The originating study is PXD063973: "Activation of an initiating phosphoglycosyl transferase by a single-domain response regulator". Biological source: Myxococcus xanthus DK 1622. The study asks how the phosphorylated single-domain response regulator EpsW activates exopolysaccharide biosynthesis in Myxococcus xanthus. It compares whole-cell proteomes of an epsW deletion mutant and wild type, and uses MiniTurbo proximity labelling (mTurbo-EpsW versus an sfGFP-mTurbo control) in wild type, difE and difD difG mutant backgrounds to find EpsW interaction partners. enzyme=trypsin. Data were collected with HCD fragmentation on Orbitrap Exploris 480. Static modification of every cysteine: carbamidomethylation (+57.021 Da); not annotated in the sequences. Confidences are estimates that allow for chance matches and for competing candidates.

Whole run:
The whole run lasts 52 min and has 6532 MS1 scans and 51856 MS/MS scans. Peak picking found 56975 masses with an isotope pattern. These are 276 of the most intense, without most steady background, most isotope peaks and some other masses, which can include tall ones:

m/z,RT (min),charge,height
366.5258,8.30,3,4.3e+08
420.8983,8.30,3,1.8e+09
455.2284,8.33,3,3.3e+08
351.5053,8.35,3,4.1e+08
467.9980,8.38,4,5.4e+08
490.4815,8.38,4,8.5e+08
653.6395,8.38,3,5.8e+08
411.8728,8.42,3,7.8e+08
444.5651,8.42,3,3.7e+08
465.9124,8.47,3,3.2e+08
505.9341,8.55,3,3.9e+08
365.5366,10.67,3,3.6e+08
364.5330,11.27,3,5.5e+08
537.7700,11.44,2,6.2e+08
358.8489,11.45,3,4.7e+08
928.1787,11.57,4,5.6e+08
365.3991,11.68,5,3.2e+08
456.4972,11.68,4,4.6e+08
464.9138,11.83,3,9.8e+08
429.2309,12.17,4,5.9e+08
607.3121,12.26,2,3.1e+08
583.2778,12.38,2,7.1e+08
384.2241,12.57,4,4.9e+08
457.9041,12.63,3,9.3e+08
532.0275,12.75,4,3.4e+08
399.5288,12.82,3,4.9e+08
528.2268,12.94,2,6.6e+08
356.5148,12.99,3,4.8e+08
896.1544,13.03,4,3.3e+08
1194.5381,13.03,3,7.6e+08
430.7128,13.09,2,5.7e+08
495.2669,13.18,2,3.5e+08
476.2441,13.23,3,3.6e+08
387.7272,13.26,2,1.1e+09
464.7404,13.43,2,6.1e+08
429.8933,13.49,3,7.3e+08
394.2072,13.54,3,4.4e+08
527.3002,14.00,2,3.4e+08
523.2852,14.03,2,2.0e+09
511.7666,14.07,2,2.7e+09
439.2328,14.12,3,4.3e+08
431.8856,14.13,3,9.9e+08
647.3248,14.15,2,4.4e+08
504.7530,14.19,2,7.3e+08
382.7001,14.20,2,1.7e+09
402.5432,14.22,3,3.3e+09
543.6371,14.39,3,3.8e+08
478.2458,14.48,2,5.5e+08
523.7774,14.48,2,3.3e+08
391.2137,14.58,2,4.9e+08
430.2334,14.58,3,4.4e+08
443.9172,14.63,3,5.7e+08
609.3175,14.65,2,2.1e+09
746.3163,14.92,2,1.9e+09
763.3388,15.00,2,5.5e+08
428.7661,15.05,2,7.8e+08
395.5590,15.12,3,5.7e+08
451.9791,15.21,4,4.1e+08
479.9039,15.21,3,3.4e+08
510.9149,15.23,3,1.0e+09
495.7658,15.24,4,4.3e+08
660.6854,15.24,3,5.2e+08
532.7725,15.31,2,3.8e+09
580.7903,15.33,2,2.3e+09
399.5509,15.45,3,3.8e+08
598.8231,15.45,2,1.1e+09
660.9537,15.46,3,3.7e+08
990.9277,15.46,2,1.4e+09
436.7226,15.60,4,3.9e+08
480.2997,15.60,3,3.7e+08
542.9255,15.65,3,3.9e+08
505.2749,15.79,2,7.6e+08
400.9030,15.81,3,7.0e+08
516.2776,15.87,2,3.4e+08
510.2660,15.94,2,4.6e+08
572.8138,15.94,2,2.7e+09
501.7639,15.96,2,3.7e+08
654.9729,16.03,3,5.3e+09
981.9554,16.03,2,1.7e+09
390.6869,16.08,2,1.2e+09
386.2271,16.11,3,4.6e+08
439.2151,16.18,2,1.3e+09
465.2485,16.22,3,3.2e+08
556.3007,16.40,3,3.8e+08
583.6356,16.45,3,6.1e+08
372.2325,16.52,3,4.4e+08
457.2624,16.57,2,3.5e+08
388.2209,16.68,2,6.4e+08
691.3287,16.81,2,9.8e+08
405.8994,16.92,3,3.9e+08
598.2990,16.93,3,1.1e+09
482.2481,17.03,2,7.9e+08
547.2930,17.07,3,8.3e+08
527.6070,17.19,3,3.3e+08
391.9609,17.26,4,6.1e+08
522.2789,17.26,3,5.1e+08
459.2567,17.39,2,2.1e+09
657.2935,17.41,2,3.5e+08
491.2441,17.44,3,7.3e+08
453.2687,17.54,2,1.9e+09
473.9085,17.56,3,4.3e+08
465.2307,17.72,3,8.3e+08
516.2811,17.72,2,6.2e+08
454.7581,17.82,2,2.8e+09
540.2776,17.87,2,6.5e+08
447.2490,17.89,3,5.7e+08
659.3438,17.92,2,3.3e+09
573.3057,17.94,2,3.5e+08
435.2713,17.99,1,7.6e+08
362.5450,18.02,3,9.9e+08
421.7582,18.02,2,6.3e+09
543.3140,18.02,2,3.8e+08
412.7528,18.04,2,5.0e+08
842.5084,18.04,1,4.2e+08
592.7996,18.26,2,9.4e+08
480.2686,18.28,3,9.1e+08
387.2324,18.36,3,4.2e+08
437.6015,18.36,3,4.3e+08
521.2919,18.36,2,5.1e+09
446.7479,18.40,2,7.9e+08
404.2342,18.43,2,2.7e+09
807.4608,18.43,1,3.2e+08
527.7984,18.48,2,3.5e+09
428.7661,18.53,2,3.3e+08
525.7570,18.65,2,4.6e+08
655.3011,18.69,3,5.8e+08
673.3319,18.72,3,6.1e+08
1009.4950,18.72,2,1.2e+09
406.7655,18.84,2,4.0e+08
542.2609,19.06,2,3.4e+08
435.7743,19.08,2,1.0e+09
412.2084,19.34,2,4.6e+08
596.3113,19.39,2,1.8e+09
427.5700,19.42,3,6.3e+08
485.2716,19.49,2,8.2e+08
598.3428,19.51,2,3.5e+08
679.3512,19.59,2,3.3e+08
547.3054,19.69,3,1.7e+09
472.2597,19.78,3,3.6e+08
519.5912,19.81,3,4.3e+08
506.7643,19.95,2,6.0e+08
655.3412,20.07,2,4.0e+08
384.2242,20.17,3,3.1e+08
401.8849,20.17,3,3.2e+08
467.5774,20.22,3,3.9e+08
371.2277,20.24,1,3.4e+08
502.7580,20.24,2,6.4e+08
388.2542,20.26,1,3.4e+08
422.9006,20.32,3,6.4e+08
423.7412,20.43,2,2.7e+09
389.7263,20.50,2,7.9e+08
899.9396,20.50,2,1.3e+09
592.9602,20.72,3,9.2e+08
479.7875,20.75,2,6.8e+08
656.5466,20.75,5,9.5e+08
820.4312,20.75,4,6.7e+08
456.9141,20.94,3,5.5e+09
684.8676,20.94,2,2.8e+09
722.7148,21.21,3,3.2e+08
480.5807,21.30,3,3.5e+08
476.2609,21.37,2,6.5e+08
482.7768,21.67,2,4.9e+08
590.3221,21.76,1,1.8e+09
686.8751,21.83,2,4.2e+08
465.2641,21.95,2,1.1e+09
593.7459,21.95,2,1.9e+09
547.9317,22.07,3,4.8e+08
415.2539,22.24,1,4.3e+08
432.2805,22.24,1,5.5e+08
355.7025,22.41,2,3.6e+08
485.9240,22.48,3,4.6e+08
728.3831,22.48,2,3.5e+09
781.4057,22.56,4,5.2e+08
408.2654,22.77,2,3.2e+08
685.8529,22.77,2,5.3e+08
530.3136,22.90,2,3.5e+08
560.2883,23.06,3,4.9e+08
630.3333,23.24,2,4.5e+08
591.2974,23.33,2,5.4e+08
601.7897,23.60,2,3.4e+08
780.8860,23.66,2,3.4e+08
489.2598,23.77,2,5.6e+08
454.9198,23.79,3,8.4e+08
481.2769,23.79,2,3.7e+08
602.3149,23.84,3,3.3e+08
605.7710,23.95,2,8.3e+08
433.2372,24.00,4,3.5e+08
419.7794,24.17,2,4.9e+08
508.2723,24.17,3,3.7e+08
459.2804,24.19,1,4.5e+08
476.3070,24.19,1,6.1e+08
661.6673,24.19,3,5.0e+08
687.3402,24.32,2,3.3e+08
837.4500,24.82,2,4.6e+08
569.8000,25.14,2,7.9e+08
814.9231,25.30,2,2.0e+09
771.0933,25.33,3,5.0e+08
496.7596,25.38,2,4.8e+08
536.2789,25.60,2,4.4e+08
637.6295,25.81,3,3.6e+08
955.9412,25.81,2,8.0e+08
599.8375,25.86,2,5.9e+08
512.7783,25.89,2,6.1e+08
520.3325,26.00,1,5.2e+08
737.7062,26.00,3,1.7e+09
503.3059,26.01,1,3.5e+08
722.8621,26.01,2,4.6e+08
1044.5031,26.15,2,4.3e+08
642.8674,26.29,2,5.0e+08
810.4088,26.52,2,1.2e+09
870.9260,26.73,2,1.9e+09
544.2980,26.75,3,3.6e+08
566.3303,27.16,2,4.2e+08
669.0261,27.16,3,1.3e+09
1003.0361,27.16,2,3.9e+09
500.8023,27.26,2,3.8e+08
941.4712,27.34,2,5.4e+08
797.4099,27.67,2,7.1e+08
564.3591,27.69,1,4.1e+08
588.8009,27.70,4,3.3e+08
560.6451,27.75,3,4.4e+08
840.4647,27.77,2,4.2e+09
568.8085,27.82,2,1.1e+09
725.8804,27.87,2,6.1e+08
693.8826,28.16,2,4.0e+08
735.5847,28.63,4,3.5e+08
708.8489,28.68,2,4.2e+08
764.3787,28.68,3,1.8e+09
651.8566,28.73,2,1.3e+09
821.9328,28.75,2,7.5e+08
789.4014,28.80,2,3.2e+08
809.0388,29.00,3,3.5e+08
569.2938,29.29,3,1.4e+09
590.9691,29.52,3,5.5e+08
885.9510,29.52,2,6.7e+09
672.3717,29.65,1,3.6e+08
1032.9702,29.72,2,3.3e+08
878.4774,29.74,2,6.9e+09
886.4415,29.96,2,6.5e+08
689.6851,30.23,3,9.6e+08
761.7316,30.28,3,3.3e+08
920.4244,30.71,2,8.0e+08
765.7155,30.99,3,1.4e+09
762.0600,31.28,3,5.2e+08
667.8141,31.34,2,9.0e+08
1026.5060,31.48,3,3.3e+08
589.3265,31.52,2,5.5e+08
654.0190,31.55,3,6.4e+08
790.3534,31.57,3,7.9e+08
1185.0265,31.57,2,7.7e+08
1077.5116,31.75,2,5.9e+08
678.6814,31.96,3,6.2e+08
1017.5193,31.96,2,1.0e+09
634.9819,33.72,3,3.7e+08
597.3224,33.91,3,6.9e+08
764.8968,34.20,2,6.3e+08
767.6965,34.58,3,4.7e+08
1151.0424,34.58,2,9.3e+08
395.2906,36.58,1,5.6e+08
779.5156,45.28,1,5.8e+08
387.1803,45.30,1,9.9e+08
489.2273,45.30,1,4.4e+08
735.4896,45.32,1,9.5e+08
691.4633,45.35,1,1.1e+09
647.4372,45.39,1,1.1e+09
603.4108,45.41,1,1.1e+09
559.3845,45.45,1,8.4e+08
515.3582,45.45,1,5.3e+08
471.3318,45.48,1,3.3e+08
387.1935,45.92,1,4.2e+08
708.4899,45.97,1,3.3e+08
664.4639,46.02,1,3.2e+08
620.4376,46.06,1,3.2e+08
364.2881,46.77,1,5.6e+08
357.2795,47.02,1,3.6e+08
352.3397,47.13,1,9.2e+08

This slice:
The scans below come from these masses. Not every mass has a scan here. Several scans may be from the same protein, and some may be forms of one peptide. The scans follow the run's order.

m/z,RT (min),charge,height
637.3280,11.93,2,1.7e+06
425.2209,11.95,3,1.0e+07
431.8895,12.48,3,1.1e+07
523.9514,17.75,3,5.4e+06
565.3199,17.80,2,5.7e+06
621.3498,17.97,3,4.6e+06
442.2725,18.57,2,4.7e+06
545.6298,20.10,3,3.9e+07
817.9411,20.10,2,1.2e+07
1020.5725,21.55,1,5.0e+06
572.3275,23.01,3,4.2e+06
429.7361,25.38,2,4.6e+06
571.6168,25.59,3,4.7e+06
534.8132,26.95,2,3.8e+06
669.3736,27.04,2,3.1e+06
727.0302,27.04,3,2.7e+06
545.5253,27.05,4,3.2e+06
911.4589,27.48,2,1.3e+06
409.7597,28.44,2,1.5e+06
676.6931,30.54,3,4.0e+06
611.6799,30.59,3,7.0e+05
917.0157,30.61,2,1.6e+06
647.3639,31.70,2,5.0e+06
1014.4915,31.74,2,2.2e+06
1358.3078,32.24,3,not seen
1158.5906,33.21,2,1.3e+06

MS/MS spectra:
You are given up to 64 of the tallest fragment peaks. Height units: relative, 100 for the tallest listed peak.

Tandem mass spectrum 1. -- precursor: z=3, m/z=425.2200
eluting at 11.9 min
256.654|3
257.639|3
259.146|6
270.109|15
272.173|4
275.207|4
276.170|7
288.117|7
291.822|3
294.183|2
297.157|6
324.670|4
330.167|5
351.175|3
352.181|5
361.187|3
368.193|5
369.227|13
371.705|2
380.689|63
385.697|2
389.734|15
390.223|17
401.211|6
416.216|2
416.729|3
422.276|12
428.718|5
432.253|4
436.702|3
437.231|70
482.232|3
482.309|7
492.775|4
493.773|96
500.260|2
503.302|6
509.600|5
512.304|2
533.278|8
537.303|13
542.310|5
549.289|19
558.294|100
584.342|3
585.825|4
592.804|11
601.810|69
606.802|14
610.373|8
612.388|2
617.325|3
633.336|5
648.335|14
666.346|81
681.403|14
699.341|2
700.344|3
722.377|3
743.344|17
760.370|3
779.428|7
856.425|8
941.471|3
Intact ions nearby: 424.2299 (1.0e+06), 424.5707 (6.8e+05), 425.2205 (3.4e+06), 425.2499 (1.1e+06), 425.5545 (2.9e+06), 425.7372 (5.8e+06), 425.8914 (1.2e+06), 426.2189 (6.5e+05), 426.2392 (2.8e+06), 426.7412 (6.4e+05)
Shortlist:
#1 ASELLGGERGER: 0.99
Source protein: Fumarate hydratase class II (fumC, P95331)
Identified fragments: 558.294 [y10++]; 493.773 [y9++]; 437.231 [y8++]; 601.810 [y11++]; 380.689 [y7++]; 549.289 [y10-H2O++]; 743.344 [y7-NH3]; 270.109 [b3-H2O]; 592.804 [y11-H2O++]; 856.425 [y8-NH3]; 288.117 [b3]; 259.146 [y4++]; 428.718 [y8-NH3++]; 330.167 [internal-SEL]; 352.181 [y6++]; 760.370 [y7]; 361.187 [y3]; 500.260 [y4-NH3]
Apparently also in the isolation window: APAQIPPR/2 at m/z 425.25, with 272.173 [y2]; 368.193 [b4]; 369.227 [y3]; 482.309 [y4]; 681.403 [y6]

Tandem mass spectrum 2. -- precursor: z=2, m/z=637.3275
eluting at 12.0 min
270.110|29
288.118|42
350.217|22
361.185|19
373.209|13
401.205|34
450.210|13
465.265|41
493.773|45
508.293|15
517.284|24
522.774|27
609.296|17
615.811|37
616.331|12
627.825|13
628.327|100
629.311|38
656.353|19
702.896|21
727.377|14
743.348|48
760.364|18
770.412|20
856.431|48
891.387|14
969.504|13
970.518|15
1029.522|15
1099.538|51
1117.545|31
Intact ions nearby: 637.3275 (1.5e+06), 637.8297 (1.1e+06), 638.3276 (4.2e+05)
Same neutral mass as scan 1, at another charge and at about the same time. The peaks in common include that scan's b3, y3, y7 and y9++.
Shortlist:
#1 ASELLGGERGER: 0.99
Source protein: Fumarate hydratase class II (fumC, P95331)
Identified fragments: 628.327 [b7]; 1099.538 [b11]; 743.348 [y7-NH3]; 856.431 [y8-NH3]; 493.773 [y9++]; 288.118 [b3]; 629.311 [y5-NH3]; 401.205 [b4]; 270.110 [b3-H2O]; 517.284 [y4]; 361.185 [y3]; 760.364 [y7]; 969.504 [y9-NH3]; 373.209 [a4]

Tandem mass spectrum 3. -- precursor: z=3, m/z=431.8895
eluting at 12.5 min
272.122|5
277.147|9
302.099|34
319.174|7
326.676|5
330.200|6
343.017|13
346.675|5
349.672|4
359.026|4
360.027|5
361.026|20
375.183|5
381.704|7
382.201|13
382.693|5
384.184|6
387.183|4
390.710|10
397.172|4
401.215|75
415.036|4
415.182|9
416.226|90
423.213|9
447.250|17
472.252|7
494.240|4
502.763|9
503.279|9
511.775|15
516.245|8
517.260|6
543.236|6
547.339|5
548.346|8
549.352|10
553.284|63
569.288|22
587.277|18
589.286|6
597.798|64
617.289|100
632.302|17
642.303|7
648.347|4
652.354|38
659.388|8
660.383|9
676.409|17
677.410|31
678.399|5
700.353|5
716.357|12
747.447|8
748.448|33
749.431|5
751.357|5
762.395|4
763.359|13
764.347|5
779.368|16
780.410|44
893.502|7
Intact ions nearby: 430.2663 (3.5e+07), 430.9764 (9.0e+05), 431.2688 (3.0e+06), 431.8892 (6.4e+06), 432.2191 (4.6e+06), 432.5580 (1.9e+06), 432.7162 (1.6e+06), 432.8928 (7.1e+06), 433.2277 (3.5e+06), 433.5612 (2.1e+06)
Shortlist:
#1 VGDEIQVHPSGR: 0.99
Source protein: sulfate adenylyltransferase (cysN, Q1D9W7)
Identified fragments: 416.226 [y4]; 597.798 [y11++]; 553.284 [y5]; 780.410 [y7]; 652.354 [y6]; 302.099 [internal-GDE]; 569.288 [y10++]; 447.250 [y8++]; 511.775 [y9++]; 382.201 [y7-NH3++]; 390.710 [y7++]; 415.182 [internal-GDEI]; 277.147 [y5++]; 502.763 [y9-H2O++]; 381.704 [y7-H2O++]; 642.303 [b6]; 893.502 [y8]; 319.174 [y3]; 589.286 [y11-NH3++]; 272.122 [b3]; 326.676 [y6++]; 762.395 [y7-H2O]

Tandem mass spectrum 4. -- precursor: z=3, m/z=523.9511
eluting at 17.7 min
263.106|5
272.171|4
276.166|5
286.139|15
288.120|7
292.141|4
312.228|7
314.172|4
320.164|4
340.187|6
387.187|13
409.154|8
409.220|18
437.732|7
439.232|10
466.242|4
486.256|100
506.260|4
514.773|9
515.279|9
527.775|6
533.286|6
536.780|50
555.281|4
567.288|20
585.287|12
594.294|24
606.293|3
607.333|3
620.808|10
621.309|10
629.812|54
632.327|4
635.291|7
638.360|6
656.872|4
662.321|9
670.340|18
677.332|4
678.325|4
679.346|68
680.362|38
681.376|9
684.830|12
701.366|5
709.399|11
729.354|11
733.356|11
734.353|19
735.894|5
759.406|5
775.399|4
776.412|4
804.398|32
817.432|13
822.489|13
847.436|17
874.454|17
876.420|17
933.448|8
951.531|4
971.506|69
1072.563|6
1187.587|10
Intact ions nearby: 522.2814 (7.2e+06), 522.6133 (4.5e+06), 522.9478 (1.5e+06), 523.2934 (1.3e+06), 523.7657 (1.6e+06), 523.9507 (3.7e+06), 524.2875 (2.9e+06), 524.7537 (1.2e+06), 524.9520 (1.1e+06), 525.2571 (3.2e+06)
Shortlist:
#1 VIVADTPGHIQYTR: 0.99
Source protein: sulfate adenylyltransferase (cysN, Q1D9W7)
Identified fragments: 486.256 [y8++]; 971.506 [y8]; 679.346 [y12++]; 629.812 [y11++]; 536.780 [y9++]; 594.294 [y10++]; 567.288 [y4]; 670.340 [y12-H2O++]; 409.220 [y6++]; 874.454 [y7]; 286.139 [internal-VAD]; 387.187 [internal-VADT]; 817.432 [y6]; 585.287 [y10-H2O++]; 621.309 [y11-H2O++ 13C]; 1187.587 [y10]; 439.232 [y3]; 620.808 [y11-H2O++]; 437.732 [y7++]; 312.228 [b3]; 288.120 [internal-ADT]; 533.286 [internal-PGHIQ]; 527.775 [y9-H2O++]; 1072.563 [y9]; 276.166 [y2]; 735.894 [y13++]; 292.141 [internal-PGH]; 506.260 [internal-IQYT]

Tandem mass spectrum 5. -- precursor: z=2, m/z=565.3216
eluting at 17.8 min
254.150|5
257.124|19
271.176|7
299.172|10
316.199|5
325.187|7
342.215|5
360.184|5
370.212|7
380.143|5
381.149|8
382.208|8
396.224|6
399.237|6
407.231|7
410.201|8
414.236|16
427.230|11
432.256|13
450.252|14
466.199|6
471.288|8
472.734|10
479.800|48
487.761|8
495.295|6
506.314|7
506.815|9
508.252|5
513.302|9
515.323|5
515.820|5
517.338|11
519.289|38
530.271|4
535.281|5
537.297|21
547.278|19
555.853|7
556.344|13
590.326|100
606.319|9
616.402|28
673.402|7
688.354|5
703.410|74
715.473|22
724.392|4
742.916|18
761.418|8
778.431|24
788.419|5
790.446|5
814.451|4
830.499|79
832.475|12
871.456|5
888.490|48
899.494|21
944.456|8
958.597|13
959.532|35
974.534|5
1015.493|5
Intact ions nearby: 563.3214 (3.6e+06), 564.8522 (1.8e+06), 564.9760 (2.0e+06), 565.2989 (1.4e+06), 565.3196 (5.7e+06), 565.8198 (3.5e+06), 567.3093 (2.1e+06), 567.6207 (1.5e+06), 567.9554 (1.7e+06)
Shortlist:
#1 GLAGQIASGTVR: 0.99
Source protein: sulfate adenylyltransferase (cysN, Q1D9W7)
Identified fragments: 590.326 [y6]; 703.410 [y7]; 888.490 [y9]; 519.289 [y5]; 959.532 [y10]; 257.124 [internal-AGQ]; 432.256 [y4]; 427.230 [b5]; 299.172 [b4]; 410.201 [b5-NH3]; 271.176 [a4]; 407.231 [y8-H2O++]; 370.212 [internal-LAGQ]; 399.237 [a5]; 871.456 [y9-NH3]

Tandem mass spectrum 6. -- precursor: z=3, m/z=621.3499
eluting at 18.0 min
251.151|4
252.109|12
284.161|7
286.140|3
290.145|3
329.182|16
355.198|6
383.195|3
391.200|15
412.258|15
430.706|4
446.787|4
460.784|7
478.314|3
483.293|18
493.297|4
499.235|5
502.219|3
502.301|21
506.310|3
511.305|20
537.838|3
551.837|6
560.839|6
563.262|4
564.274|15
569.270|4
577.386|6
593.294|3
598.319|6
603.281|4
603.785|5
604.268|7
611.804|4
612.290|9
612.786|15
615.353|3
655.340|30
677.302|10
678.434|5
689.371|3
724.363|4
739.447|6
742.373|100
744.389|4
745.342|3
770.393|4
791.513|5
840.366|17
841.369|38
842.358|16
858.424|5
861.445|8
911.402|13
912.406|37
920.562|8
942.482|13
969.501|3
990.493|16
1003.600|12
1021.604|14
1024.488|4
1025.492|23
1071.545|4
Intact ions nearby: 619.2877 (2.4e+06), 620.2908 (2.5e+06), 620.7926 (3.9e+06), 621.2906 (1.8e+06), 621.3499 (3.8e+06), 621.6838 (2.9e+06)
Shortlist:
#1 VKHLVTLETVSGDAPAPK: 0.99
Source protein: Large ribosomal subunit protein uL30 (rpmD, Q1D757)
Identified fragments: 742.373 [y8]; 655.340 [y7]; 502.301 [b9-H2O++]; 511.305 [b9++]; 483.293 [y5]; 412.258 [y4]; 1021.604 [b9]; 942.482 [y10]; 1003.600 [b9-H2O]; 920.562 [b8]; 460.784 [b8++]; 577.386 [b5]; 598.319 [y6]; 551.837 [b10-H2O++]; 560.839 [b10++]; 791.513 [b7]; 678.434 [b6]; 1071.545 [y11]; 724.363 [y8-H2O]; 251.151 [internal-HL]; 478.314 [b4]; 615.353 [precursor-H2O+++]
Apparently also in the isolation window: TNLAYNCLDR/2 at m/z 620.29, with 290.145 [y2]; 329.182 [b3]; 563.262 [y4]; 677.302 [y5]; 840.366 [y6]; 911.402 [y7]; 1024.488 [y8]

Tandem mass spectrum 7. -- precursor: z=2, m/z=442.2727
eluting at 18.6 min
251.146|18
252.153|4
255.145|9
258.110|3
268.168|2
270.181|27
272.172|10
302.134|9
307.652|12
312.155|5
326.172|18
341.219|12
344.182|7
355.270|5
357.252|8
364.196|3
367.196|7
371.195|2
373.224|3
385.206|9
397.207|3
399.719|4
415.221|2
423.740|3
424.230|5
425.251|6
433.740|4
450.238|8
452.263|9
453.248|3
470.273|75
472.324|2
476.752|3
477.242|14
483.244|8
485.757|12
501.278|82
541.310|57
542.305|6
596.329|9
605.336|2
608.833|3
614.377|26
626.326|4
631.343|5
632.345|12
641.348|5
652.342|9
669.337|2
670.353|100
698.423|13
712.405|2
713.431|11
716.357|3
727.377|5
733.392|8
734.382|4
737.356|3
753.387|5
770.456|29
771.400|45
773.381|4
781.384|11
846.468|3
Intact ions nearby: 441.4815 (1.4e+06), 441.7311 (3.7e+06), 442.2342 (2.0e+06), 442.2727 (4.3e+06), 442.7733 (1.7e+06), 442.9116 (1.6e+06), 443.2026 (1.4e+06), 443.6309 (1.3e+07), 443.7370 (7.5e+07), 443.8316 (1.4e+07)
Shortlist:
#1 LGVLPQTR: 0.45
Source protein: sulfate adenylyltransferase (cysN, Q1D9W7), if the peptide is right
Identified fragments: 501.278 [y4]; 770.456 [y7]; 270.181 [b3]; 251.146 [y4++]; 713.431 [y6]

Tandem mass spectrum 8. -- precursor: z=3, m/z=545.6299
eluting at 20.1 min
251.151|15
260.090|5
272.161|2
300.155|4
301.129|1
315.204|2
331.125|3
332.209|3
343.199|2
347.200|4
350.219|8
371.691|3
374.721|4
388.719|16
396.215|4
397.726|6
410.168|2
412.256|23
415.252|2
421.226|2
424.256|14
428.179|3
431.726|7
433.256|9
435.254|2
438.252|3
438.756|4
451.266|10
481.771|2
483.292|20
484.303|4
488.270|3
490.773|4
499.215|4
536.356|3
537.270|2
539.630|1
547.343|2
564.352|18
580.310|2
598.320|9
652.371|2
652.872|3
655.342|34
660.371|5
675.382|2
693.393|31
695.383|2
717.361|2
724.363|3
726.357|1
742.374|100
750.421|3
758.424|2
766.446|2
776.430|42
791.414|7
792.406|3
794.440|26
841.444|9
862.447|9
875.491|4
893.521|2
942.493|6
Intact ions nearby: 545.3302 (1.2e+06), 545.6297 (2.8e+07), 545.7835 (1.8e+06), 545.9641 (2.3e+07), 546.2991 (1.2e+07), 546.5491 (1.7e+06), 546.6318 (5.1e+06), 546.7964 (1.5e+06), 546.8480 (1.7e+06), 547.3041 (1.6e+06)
Relative to scan 6, this peptide measures about 227.16 Da lighter. The peaks in common include scan 6's y4, y5, y6, y7, y8 and y10. Shifted by that mass: that scan's b4 to 251.151 (b2 here), b5 to 350.219 (b3 here), b6 to 451.266 (b4 here), b7 to 564.352 (b5 here), b8 to 693.393 (b6 here).
Shortlist:
#1 HLVTLETVSGDAPAPK: 0.99
Source protein: Large ribosomal subunit protein uL30 (rpmD, Q1D757)
Identified fragments: 742.374 [y8]; 776.430 [b7-H2O]; 655.342 [y7]; 693.393 [b6]; 794.440 [b7]; 412.256 [y4]; 483.292 [y5]; 564.352 [b5]; 388.719 [b7-H2O++]; 251.151 [b2]; 451.266 [b4]; 841.444 [y9]; 433.256 [b4-H2O]; 598.320 [y6]; 350.219 [b3]; 397.726 [b7++]; 942.493 [y10]; 260.090 [internal-SGD]; 875.491 [b8-H2O]; 347.200 [b6++]; 490.773 [b9++]; 724.363 [y8-H2O]; 332.209 [b3-H2O]; 536.356 [a5]; 331.125 [internal-SGDA]; 438.252 [b8-H2O++]; 371.691 [y8++]; 675.382 [b6-H2O]; 315.204 [y3]; 766.446 [a7]; 421.226 [y9++]; 580.310 [y6-H2O]; 481.771 [b9-H2O++]; 893.521 [b8]; 539.630 [precursor-H2O+++]

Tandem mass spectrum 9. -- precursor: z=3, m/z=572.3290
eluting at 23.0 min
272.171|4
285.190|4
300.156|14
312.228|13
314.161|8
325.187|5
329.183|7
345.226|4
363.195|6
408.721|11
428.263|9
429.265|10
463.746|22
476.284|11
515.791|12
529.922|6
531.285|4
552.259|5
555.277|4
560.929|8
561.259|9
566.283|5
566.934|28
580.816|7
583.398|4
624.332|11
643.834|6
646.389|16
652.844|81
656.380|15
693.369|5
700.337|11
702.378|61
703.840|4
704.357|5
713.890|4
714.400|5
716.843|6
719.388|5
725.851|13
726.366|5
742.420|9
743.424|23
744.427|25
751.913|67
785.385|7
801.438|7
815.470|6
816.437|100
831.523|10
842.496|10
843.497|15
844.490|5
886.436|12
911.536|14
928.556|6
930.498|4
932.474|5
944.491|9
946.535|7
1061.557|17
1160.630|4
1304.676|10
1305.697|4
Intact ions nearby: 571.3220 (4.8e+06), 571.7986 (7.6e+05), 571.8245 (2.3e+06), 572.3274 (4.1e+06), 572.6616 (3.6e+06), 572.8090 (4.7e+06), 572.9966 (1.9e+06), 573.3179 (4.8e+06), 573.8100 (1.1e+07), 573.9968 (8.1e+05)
Shortlist:
#1 LVVVGSVDDGKSTLIGR: 0.99
Source protein: sulfate adenylyltransferase (cysN, Q1D9W7)
Identified fragments: 652.844 [y13++]; 751.913 [y15++]; 702.378 [y14++]; 1061.557 [y10]; 646.389 [y6]; 312.228 [b3]; 624.332 [y12++]; 1304.676 [y13]; 742.420 [b15++]; 580.816 [y11++]; 946.535 [y9]; 801.438 [y16++]; 643.834 [y13-H2O++]; 693.369 [y14-H2O++]; 531.285 [y10++]; 1160.630 [y11]; 345.226 [y3]

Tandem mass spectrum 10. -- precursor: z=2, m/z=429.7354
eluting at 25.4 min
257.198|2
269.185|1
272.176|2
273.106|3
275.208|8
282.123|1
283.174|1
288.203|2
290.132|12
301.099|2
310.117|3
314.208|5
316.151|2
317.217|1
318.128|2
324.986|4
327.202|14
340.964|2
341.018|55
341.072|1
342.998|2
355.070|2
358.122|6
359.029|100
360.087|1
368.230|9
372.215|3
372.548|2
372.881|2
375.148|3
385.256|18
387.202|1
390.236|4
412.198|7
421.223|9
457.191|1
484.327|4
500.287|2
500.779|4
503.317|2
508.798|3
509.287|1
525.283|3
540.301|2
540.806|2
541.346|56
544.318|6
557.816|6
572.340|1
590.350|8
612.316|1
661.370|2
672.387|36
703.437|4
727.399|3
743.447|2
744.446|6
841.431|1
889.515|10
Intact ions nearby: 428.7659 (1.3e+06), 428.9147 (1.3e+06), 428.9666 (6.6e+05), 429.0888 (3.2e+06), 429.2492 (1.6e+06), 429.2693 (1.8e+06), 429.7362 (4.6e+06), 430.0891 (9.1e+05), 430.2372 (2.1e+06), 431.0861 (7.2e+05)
Shortlist:
#1 WMGVPIR: 0.99
Source protein: Cephalosporin hydroxylase family protein (MXAN_4416, Q1D436)
Identified fragments: 541.346 [y5]; 672.387 [y6]; 385.256 [y3]; 290.132 [a2]; 368.230 [y3-NH3]; 421.223 [precursor-NH3++]; 484.327 [y4]; 375.148 [b3]; 318.128 [b2]; 288.203 [y2]
Apparently also in the isolation window: GIPQWISLDKK/3 at m/z 428.92, with 275.208 [y2]; 390.236 [y3]; 503.317 [y4]; 590.350 [y5]; 703.437 [y6]; 889.515 [y7]

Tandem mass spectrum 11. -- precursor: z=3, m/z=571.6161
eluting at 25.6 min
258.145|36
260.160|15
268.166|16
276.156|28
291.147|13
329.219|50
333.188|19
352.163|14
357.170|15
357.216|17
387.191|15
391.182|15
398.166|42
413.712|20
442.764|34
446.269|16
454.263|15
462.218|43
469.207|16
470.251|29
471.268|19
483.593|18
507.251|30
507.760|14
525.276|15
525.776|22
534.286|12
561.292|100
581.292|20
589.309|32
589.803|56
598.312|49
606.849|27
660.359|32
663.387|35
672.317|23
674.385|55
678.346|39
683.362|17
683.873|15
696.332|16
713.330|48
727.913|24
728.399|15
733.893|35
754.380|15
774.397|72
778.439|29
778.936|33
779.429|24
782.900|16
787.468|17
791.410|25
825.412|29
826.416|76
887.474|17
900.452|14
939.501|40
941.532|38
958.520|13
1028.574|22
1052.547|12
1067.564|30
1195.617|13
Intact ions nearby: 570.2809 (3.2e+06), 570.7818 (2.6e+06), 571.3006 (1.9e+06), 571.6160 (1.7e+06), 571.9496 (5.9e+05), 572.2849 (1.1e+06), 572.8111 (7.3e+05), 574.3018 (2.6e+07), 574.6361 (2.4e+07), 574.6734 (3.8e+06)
Shortlist:
#1 MDTGLQQLLDQHASR: 0.99
Source protein: sulfate adenylyltransferase (cysN, Q1D9W7)
Identified fragments: 826.416 [y7]; 589.803 [y10-NH3++]; 598.312 [y5]; 713.330 [y6]; 939.501 [y8]; 733.893 [y13++]; 589.309 [y10-H2O++]; 1067.564 [y9]; 470.251 [y4]; 791.410 [y14++]; 525.776 [y9-NH3++]; 413.712 [y7++]; 333.188 [y3]; 683.362 [y12++]; 782.900 [y14-NH3++]; 387.191 [internal-DTGL]; 525.276 [y9-H2O++]; 357.170 [y6++]; 291.147 [y5-NH3++]; 1195.617 [y10]; 534.286 [y9++]

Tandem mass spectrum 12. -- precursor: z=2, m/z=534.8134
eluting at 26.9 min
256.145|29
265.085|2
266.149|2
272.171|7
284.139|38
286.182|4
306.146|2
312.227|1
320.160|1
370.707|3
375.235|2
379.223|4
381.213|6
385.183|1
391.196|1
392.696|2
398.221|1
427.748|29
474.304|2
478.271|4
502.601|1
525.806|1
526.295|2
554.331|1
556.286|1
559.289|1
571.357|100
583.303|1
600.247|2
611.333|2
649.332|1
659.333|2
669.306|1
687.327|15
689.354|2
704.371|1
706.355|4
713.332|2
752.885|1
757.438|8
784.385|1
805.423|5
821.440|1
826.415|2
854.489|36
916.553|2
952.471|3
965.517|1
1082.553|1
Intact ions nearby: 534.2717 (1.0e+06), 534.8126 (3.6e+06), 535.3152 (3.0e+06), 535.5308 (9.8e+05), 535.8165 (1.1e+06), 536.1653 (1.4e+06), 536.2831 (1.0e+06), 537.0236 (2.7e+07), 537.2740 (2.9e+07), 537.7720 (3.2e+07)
Shortlist:
#1 LTPWPVTVR: 0.99
Source protein: Rieske 2Fe-2S domain protein (MXAN_2788, Q1D8L8)
Identified fragments: 571.357 [y5]; 284.139 [internal-PW]; 854.489 [y7]; 427.748 [y7++]; 256.145 [internal-PW-CO]; 757.438 [y6]; 286.182 [y5++]; 379.223 [y6++]; 478.271 [y8++]; 370.707 [y6-NH3++]; 375.235 [y3]; 474.304 [y4]; 526.295 [precursor-NH3++]; 525.806 [precursor-H2O++]; 554.331 [y5-NH3]

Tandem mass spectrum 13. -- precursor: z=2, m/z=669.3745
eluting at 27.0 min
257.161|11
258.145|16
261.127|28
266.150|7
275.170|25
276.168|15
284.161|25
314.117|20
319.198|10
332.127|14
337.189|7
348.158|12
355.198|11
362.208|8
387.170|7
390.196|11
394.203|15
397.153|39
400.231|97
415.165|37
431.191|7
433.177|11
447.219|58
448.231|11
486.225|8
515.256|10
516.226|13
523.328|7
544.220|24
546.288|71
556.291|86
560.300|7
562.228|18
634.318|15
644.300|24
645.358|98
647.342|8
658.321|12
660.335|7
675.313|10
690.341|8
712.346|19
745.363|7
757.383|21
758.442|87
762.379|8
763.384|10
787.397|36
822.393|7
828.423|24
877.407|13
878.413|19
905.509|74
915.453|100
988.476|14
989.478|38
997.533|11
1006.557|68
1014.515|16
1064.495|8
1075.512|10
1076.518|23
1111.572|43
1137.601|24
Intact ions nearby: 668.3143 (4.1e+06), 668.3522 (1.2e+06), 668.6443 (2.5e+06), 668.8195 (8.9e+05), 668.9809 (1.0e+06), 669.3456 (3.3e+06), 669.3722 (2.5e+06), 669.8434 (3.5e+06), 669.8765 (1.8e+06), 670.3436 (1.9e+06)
Shortlist:
#1 LLPVSALEDPGAR: 0.99
Source protein: Rieske 2Fe-2S domain protein (MXAN_2788, Q1D8L8)
Identified fragments: 915.453 [y9]; 400.231 [y4]; 556.291 [y11++]; 1111.572 [y11]; 284.161 [internal-PVS]; 644.300 [y6]; 828.423 [y8]; 757.383 [y7]; 258.145 [internal-VSA]; 1014.515 [y10]; 355.198 [internal-PVSA]; 515.256 [y5]; 266.150 [internal-PVS-H2O]
Apparently also in the isolation window: EAMTFIVVGDQK/2 at m/z 669.34, with 275.170 [y2]; 332.127 [b3]; 390.196 [y3]; 433.177 [b4]; 447.219 [y4]; 546.288 [y5]; 645.358 [y6]; 758.442 [y7]; 905.509 [y8]; 1006.557 [y9]; 1137.601 [y10]

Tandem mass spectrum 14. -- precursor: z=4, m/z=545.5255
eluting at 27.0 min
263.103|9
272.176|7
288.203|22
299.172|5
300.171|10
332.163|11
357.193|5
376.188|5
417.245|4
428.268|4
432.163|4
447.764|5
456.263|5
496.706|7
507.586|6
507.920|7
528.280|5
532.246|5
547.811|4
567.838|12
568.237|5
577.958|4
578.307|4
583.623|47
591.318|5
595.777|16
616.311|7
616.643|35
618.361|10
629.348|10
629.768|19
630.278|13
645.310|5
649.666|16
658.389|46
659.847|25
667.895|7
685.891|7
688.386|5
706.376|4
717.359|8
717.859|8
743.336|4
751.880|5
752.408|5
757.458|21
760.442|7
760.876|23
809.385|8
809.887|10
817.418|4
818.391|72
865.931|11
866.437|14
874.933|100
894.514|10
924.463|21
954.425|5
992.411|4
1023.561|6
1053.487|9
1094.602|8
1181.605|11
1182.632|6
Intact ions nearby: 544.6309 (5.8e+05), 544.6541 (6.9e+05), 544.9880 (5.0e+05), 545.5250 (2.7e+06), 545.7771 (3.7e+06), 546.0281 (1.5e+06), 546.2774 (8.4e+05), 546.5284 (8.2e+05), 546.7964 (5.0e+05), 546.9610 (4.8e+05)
Shortlist:
#1 TMVVLDSDHSAEHVLQELR: 0.99
Source protein: Cephalosporin hydroxylase family protein (MXAN_4416, Q1D436)
Identified fragments: 874.933 [y15++]; 818.391 [y14++]; 583.623 [y15+++]; 658.389 [y5]; 616.643 [y16+++]; 659.847 [y11++]; 760.876 [y13++]; 288.203 [y2]; 924.463 [y16++]; 757.458 [y6]; 649.666 [y17+++]; 866.437 [y15-H2O++ 13C]; 865.931 [y15-H2O++]; 332.163 [b3]; 809.887 [y14-H2O++ 13C]; 894.514 [y7]; 809.385 [y14-H2O++]; 717.859 [y12++ 13C]; 717.359 [y12++]; 1094.602 [y9]; 507.920 [y13+++ 13C]; 1023.561 [y8]; 507.586 [y13+++]; 447.764 [y7++]; 591.318 [y10++]; 528.280 [y4-NH3]; 417.245 [y3]

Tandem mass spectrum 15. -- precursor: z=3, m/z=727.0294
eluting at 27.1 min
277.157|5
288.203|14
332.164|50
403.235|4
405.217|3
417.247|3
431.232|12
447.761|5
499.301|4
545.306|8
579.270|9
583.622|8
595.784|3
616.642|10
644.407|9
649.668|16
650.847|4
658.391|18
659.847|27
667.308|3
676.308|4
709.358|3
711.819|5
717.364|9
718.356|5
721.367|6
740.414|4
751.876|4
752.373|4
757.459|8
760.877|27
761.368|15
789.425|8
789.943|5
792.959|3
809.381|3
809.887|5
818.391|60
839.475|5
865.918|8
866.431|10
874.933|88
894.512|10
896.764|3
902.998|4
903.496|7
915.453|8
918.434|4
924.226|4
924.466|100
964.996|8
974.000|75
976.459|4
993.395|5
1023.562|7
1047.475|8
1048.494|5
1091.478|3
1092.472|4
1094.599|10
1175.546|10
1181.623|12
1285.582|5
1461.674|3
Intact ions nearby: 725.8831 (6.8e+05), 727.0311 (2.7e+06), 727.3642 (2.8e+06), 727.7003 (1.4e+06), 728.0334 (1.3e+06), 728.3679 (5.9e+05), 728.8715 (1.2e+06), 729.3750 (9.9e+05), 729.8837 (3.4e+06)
The same neutral mass as scan 14, in a different charge state and at about the same time. Recurring here: scan 14's y9, y11++, y12++, y13++, y14++, y15++, y16++ and y17+++.
Shortlist:
#1 TMVVLDSDHSAEHVLQELR: 0.99
Source protein: Cephalosporin hydroxylase family protein (MXAN_4416, Q1D436)
Identified fragments: 924.466 [y16++]; 874.933 [y15++]; 974.000 [y17++]; 818.391 [y14++]; 332.164 [b3]; 760.877 [y13++]; 659.847 [y11++]; 658.391 [y5]; 649.668 [y17+++]; 288.203 [y2]; 1181.623 [y10]; 431.232 [b4]; 1094.599 [y9]; 894.512 [y7]; 866.431 [y15-NH3++]; 717.364 [y12++]; 964.996 [y17-H2O++]; 915.453 [y16-H2O++]; 757.459 [y6]; 545.306 [y4]; 865.918 [y15-H2O++]; 1023.562 [y8]; 721.367 [precursor-NH3+++]; 809.887 [y14-NH3++]; 1285.582 [b12]; 447.761 [y7++]; 711.819 [b13++]; 403.235 [a4]; 650.847 [y11-H2O++]; 752.373 [y13-NH3++]; 751.876 [y13-H2O++]; 417.247 [y3]; 809.381 [y14-H2O++]

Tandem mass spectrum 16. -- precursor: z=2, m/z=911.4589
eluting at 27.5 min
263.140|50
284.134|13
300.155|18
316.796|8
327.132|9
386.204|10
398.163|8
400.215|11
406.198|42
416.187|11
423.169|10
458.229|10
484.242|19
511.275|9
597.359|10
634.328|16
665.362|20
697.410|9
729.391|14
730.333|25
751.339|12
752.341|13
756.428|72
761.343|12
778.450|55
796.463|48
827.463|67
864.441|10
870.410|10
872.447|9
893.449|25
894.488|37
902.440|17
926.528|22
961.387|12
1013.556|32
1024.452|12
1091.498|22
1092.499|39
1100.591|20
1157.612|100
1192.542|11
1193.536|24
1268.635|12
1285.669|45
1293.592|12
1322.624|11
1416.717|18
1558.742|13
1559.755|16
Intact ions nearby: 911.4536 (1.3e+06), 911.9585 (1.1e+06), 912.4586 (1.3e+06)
Shortlist:
#1 IEYMQGSSVAPEILER: 0.99
Source protein: Cephalosporin hydroxylase family protein (MXAN_4416, Q1D436)
Identified fragments: 1157.612 [y11]; 756.428 [y6]; 827.463 [y7]; 1285.669 [y12]; 406.198 [b3]; 1013.556 [y9]; 926.528 [y8]; 1100.591 [y10]; 1416.717 [y13]; 902.440 [precursor-H2O++]; 634.328 [y12-H2O++]; 1268.635 [y12-NH3]; 400.215 [y3-NH3]; 423.169 [internal-YMQ]

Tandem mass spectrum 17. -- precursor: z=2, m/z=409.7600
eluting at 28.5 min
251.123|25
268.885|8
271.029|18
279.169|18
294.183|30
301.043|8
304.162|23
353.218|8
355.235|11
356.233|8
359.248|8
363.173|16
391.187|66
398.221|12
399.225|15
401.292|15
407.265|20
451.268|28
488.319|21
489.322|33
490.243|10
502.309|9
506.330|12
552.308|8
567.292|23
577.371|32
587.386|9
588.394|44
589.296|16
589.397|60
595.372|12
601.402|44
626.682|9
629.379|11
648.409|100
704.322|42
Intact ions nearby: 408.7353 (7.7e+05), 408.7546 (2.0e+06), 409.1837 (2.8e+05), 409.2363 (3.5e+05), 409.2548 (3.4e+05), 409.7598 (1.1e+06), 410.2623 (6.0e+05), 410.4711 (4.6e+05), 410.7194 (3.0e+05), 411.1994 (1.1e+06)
Shortlist:
#1 GLAAVLFK: 0.99
Source protein: Fumarate hydratase class II (fumC, P95331)
Identified fragments: 648.409 [y6]; 577.371 [y5]; 294.183 [y2]; 407.265 [y3]; 506.330 [y4]; 355.235 [internal-LAAV]

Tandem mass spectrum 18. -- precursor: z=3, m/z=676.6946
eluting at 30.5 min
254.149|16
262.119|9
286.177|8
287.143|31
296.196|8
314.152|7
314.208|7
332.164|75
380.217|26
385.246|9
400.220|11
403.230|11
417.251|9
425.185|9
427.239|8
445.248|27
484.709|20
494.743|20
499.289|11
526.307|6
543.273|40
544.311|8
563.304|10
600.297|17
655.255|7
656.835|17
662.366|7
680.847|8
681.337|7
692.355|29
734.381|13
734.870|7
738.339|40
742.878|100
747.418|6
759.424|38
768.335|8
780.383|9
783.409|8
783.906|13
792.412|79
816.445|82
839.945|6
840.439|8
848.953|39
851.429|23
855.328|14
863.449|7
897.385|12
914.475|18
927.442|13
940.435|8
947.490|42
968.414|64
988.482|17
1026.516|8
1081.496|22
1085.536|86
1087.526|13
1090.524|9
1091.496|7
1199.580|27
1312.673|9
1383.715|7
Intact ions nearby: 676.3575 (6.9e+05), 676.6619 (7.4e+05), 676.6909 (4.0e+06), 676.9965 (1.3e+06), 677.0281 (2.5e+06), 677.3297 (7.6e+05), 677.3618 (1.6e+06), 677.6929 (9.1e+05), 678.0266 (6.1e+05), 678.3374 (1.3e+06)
Shortlist:
#1 SLMLVTALNPHIGYDNAAK: 0.90
Source protein: Fumarate hydratase class II (fumC, P95331)
Identified fragments: 742.878 [y14++]; 1085.536 [y10]; 792.412 [y15++]; 332.164 [b3]; 738.339 [y7]; 543.273 [y10++]; 848.953 [y16++]; 692.355 [y13++]; 445.248 [b4]; 1199.580 [y11]; 851.429 [y8]; 494.743 [y9++]; 914.475 [y17++]; 988.482 [y9]; 600.297 [y11++]; 656.835 [y12++]; 783.906 [y15-NH3++]; 403.230 [y4]; 400.220 [internal-TALN]; 417.251 [a4]; 385.246 [internal-LVTA]; 1312.673 [y12]; 783.409 [y15-H2O++]; 286.177 [internal-TAL]; 427.239 [b4-H2O]; 544.311 [b5]; 840.439 [y16-NH3++]; 296.196 [internal-LVT-H2O]; 314.208 [internal-LVT]; 314.152 [b3-H2O]; 839.945 [y16-H2O++]; 526.307 [b5-H2O]
Apparently also in the isolation window: ICHDELEALMGPVDTSLK/3 at m/z 676.66, with 563.304 [y5]; 655.255 [b5]; 759.424 [y7]; 768.335 [b6]; 816.445 [y8]; 947.490 [y9]; 968.414 [b8]; 1081.496 [b9]

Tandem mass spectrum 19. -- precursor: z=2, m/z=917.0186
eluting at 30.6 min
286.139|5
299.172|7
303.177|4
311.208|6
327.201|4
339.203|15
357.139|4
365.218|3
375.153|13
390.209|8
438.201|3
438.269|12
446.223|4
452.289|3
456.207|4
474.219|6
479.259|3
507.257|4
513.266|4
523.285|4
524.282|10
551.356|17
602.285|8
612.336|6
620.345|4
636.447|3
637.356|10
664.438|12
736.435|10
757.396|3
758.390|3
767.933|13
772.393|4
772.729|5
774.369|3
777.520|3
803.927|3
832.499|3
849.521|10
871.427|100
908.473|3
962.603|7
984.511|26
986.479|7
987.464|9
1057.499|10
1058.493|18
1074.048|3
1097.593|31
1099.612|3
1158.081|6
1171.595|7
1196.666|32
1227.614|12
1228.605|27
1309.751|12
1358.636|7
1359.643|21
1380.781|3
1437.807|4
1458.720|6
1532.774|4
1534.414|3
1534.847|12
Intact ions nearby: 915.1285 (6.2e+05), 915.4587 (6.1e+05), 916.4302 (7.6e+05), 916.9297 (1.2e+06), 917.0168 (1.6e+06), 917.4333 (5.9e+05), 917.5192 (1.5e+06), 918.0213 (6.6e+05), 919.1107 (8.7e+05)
Shortlist:
#1 LGQPGAIVLLPATPDAGSR: 0.99
Source protein: sulfate adenylyltransferase (cysN, Q1D9W7)
Identified fragments: 871.427 [y9]; 1196.666 [y12]; 1097.593 [y11]; 984.511 [y10]; 551.356 [internal-PGAIVL]; 339.203 [internal-PGAI]; 767.933 [y16++]; 438.269 [internal-PGAIV]; 1534.847 [y16]; 1309.751 [y13]; 849.521 [b9]; 524.282 [b6]; 736.435 [b8]; 390.209 [y4]; 602.285 [y6]; 962.603 [b10]; 299.172 [b3]; 1437.807 [y15]; 507.257 [b6-NH3]; 620.345 [b7-NH3]; 774.369 [y8]; 832.499 [b9-NH3]; 1380.781 [y14]
Apparently also in the isolation window: STGEVMGLANDYASAFAK/2 at m/z 916.43, with 365.218 [y3]; 375.153 [b4]; 474.219 [b5]; 523.285 [y5]; 1057.499 [y10]; 1358.636 [y13]

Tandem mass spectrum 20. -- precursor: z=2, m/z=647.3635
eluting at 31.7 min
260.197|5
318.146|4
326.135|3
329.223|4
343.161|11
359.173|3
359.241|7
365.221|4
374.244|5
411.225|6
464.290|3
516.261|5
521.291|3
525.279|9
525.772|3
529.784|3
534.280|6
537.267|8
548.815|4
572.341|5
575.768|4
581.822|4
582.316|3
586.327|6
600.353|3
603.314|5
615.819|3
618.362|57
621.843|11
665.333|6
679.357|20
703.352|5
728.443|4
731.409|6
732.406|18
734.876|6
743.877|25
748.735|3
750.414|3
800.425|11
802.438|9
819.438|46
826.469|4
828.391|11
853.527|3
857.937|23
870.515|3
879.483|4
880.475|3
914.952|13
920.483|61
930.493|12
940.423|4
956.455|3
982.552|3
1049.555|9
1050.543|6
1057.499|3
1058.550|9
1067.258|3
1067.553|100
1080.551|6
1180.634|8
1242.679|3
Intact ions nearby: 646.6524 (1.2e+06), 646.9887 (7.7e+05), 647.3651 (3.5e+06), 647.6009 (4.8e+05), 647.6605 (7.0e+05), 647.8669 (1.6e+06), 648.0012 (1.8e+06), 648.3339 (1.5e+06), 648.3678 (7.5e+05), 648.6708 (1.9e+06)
Shortlist:
#1 LLFTSNPGGFLK: 0.99
Source protein: Cephalosporin hydroxylase family protein (MXAN_4416, Q1D436)
Identified fragments: 1067.553 [y10]; 920.483 [y9]; 618.362 [y6]; 819.438 [y8]; 732.406 [y7]; 525.279 [y10-H2O++]; 1180.634 [y11]; 534.280 [y10++]; 374.244 [b3]; 260.197 [y2]; 581.822 [y11-H2O++]; 525.772 [y10-NH3++]; 359.173 [internal-PGGF]; 464.290 [y4]
Apparently also in the isolation window: LNDLEDALQQAKEDLAR/3 at m/z 648.00, with 343.161 [b3]; 359.241 [y3]; 603.314 [y5]; 731.409 [y6]; 802.438 [y7]; 1242.679 [y11]

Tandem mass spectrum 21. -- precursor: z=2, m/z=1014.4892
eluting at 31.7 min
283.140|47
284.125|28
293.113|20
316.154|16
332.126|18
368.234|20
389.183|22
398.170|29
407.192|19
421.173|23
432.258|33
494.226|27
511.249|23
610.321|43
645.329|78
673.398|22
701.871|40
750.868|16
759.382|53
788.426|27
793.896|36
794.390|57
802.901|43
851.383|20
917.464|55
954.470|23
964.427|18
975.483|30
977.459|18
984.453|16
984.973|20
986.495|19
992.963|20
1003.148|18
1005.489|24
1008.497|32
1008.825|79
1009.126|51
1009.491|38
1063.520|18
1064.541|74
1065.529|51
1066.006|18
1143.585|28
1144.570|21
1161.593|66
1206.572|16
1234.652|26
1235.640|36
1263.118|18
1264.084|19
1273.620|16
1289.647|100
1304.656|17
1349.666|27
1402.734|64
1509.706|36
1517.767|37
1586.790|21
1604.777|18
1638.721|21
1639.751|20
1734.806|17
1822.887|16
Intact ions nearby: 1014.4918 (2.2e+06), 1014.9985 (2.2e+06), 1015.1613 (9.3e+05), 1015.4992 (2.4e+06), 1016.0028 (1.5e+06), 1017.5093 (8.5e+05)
Shortlist:
#1 LLYECDGLFEDQISAVR: 0.99
Source protein: sulfate adenylyltransferase (cysN, Q1D9W7)
Identified fragments: 1064.541 [y9]; 917.464 [y8]; 1509.706 [y13]; 432.258 [y4]; 1349.666 [y12]; 788.426 [y7]; 1234.652 [y11]; 1005.489 [precursor-H2O++]; 673.398 [y6]; 1638.721 [y14]; 964.427 [b8]

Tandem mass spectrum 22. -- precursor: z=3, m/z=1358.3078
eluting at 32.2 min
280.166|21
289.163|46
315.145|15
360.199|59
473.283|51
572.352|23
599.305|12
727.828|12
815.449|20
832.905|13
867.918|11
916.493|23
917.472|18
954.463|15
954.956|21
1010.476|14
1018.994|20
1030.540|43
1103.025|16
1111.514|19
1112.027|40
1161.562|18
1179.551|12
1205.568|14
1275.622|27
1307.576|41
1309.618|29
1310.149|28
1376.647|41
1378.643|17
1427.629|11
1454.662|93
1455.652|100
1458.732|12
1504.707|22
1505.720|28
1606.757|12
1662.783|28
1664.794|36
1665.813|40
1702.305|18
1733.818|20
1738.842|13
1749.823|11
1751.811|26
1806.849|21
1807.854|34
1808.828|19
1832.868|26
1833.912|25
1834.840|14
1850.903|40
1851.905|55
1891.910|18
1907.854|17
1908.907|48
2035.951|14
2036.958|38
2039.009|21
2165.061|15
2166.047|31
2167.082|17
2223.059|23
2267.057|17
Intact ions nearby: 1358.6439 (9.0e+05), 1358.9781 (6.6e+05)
Shortlist:
#1 AADEVLAGQHDAEFPLSVWQTGSGTQTNMNTNEVLANR isolated at M+1: 0.90
Source protein: Fumarate hydratase class II (fumC, P95331)
Identified fragments: 1454.662 [b14]; 360.199 [y3]; 1851.905 [b18 13C]; 473.283 [y4]; 289.163 [y2]; 1030.540 [y9]; 1376.647 [y12]; 1307.576 [b13]; 1850.903 [b18]; 2036.958 [b19]; 1664.794 [b16]; 1807.854 [y17 13C]; 2166.047 [b20 13C]; 1309.618 [y24++]; 1505.720 [y13 13C]; 1662.783 [y15]; 1275.622 [y11]; 1832.868 [b18-H2O]; 1751.811 [b17]; 572.352 [y5]; 916.493 [y8]; 1504.707 [y13]; 954.956 [y18++ 13C]; 1806.849 [y17]; 1018.994 [b19++]; 1733.818 [b17-H2O]; 815.449 [y7]; 1111.514 [y20++]; 1161.562 [y10]; 1907.854 [y18]; 1103.025 [y20-NH3++]; 315.145 [internal-WQ]; 2165.061 [b20]; 954.463 [y18++]; 2035.951 [y19]; 1205.568 [b23++]; 1834.840 [y34-NH3++]; 1010.476 [b19-NH3++]; 832.905 [b16++]; 727.828 [b14++]; 599.305 [b6]; 867.918 [b17-NH3++]; 1749.823 [y16]

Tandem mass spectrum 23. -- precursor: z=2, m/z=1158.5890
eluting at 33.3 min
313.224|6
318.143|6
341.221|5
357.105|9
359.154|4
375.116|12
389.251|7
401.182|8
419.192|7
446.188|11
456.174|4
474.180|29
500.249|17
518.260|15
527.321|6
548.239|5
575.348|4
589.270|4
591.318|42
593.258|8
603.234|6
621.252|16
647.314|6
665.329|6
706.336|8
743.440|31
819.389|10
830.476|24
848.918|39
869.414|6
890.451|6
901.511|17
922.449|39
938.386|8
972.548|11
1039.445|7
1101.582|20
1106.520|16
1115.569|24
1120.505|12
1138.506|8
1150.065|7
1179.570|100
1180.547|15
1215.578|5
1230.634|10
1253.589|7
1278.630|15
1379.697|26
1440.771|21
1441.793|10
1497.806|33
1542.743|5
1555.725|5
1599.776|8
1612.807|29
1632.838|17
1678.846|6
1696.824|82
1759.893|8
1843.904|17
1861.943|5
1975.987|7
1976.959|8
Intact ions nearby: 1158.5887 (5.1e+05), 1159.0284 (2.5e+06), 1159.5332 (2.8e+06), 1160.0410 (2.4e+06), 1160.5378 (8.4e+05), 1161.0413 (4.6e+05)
Shortlist:
#1 VAGIDTFDGPLEEAASPASVTLR: 0.99
Source protein: sulfate adenylyltransferase (cysN, Q1D9W7)
Identified fragments: 922.449 [y18-NH3++]; 1497.806 [y15]; 743.440 [y7]; 1612.807 [y16]; 830.476 [y8]; 1440.771 [y14]; 1101.582 [y11]; 1843.904 [y18-NH3]; 901.511 [y9]; 972.548 [y10]; 1230.634 [y12]; 819.389 [b8]; 1759.893 [y17]; 389.251 [y3]; 1975.987 [y19]; 1150.065 [precursor-NH3++]; 313.224 [a4]; 1215.578 [b12]; 1555.725 [b16-H2O]; 341.221 [b4]; 359.154 [internal-EAAS]; 575.348 [y5]
Apparently also in the isolation window: DDSGVFPGYTVPNVYDPM(ox)ISK/2 at m/z 1159.04, with 375.116 [b4]; 591.318 [y5]; 621.252 [b6]; 869.414 [y7]; 938.386 [b9]; 1039.445 [b10]; 1138.506 [b11]; 1179.570 [y10]; 1379.697 [y12]; 1542.743 [y13]; 1599.776 [y14]; 1696.824 [y15]

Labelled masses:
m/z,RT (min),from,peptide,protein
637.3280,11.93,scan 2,ASELLGGERGER,fumC
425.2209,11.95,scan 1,ASELLGGERGER,fumC
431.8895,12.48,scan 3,VGDEIQVHPSGR,cysN
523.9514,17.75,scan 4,VIVADTPGHIQYTR,cysN
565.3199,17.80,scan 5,GLAGQIASGTVR,cysN
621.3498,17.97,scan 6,VKHLVTLETVSGDAPAPK,rpmD
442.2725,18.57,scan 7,LGVLPQTR (only a guess),"cysN, if the peptide is right"
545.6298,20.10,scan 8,HLVTLETVSGDAPAPK,rpmD
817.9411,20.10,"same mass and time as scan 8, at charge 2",HLVTLETVSGDAPAPK,rpmD
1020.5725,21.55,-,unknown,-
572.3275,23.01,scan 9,LVVVGSVDDGKSTLIGR,cysN
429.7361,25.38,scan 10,WMGVPIR,Cephalosporin hydroxylase family protein (Q1D436)
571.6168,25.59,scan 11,MDTGLQQLLDQHASR,cysN
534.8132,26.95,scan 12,LTPWPVTVR,Rieske 2Fe-2S domain protein (Q1D8L8)
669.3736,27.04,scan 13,LLPVSALEDPGAR,Rieske 2Fe-2S domain protein (Q1D8L8)
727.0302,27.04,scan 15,TMVVLDSDHSAEHVLQELR,Cephalosporin hydroxylase family protein (Q1D436)
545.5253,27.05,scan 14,TMVVLDSDHSAEHVLQELR,Cephalosporin hydroxylase family protein (Q1D436)
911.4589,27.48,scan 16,IEYMQGSSVAPEILER,Cephalosporin hydroxylase family protein (Q1D436)
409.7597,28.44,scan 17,GLAAVLFK,fumC
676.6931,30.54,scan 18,SLMLVTALNPHIGYDNAAK,fumC
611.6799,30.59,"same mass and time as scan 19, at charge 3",LGQPGAIVLLPATPDAGSR,cysN
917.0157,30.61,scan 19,LGQPGAIVLLPATPDAGSR,cysN
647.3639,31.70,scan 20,LLFTSNPGGFLK,Cephalosporin hydroxylase family protein (Q1D436)
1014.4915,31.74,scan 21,LLYECDGLFEDQISAVR,cysN
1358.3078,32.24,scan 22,AADEVLAGQHDAEFPLSVWQTGSGTQTNMNTNEVLANR isolated at M+1,fumC
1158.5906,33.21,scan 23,VAGIDTFDGPLEEAASPASVTLR,cysN

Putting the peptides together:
- Scans 1, 2, 17, 18 and 22: 4 peptides of Fumarate hydratase class II (fumC, P95331). These scans cover residues 78-127, 285-292 and 407-425 of its 466 residues.
- Scans 3, 4, 5, 9, 11, 19, 21 and 23: 8 peptides of sulfate adenylyltransferase (cysN, Q1D9W7). These scans cover residues 1-15, 20-53, 119-132, 271-294, 298-320 and 469-487 of its 570 residues. Scan 7 may belong here too.
- Scans 6 and 8: 2 peptides of Large ribosomal subunit protein uL30 (rpmD, Q1D757). These scans cover residues 49-66 of its 89 residues.
- Scans 10, 14, 15, 16 and 20: 4 peptides of Cephalosporin hydroxylase family protein (MXAN_4416, Q1D436). These scans cover residues 28-34, 98-113, 124-142 and 197-208 of its 211 residues.
- Scans 12 and 13: 2 peptides of Rieske 2Fe-2S domain protein (MXAN_2788, Q1D8L8). These scans cover residues 22-34 and 111-119 of its 126 residues.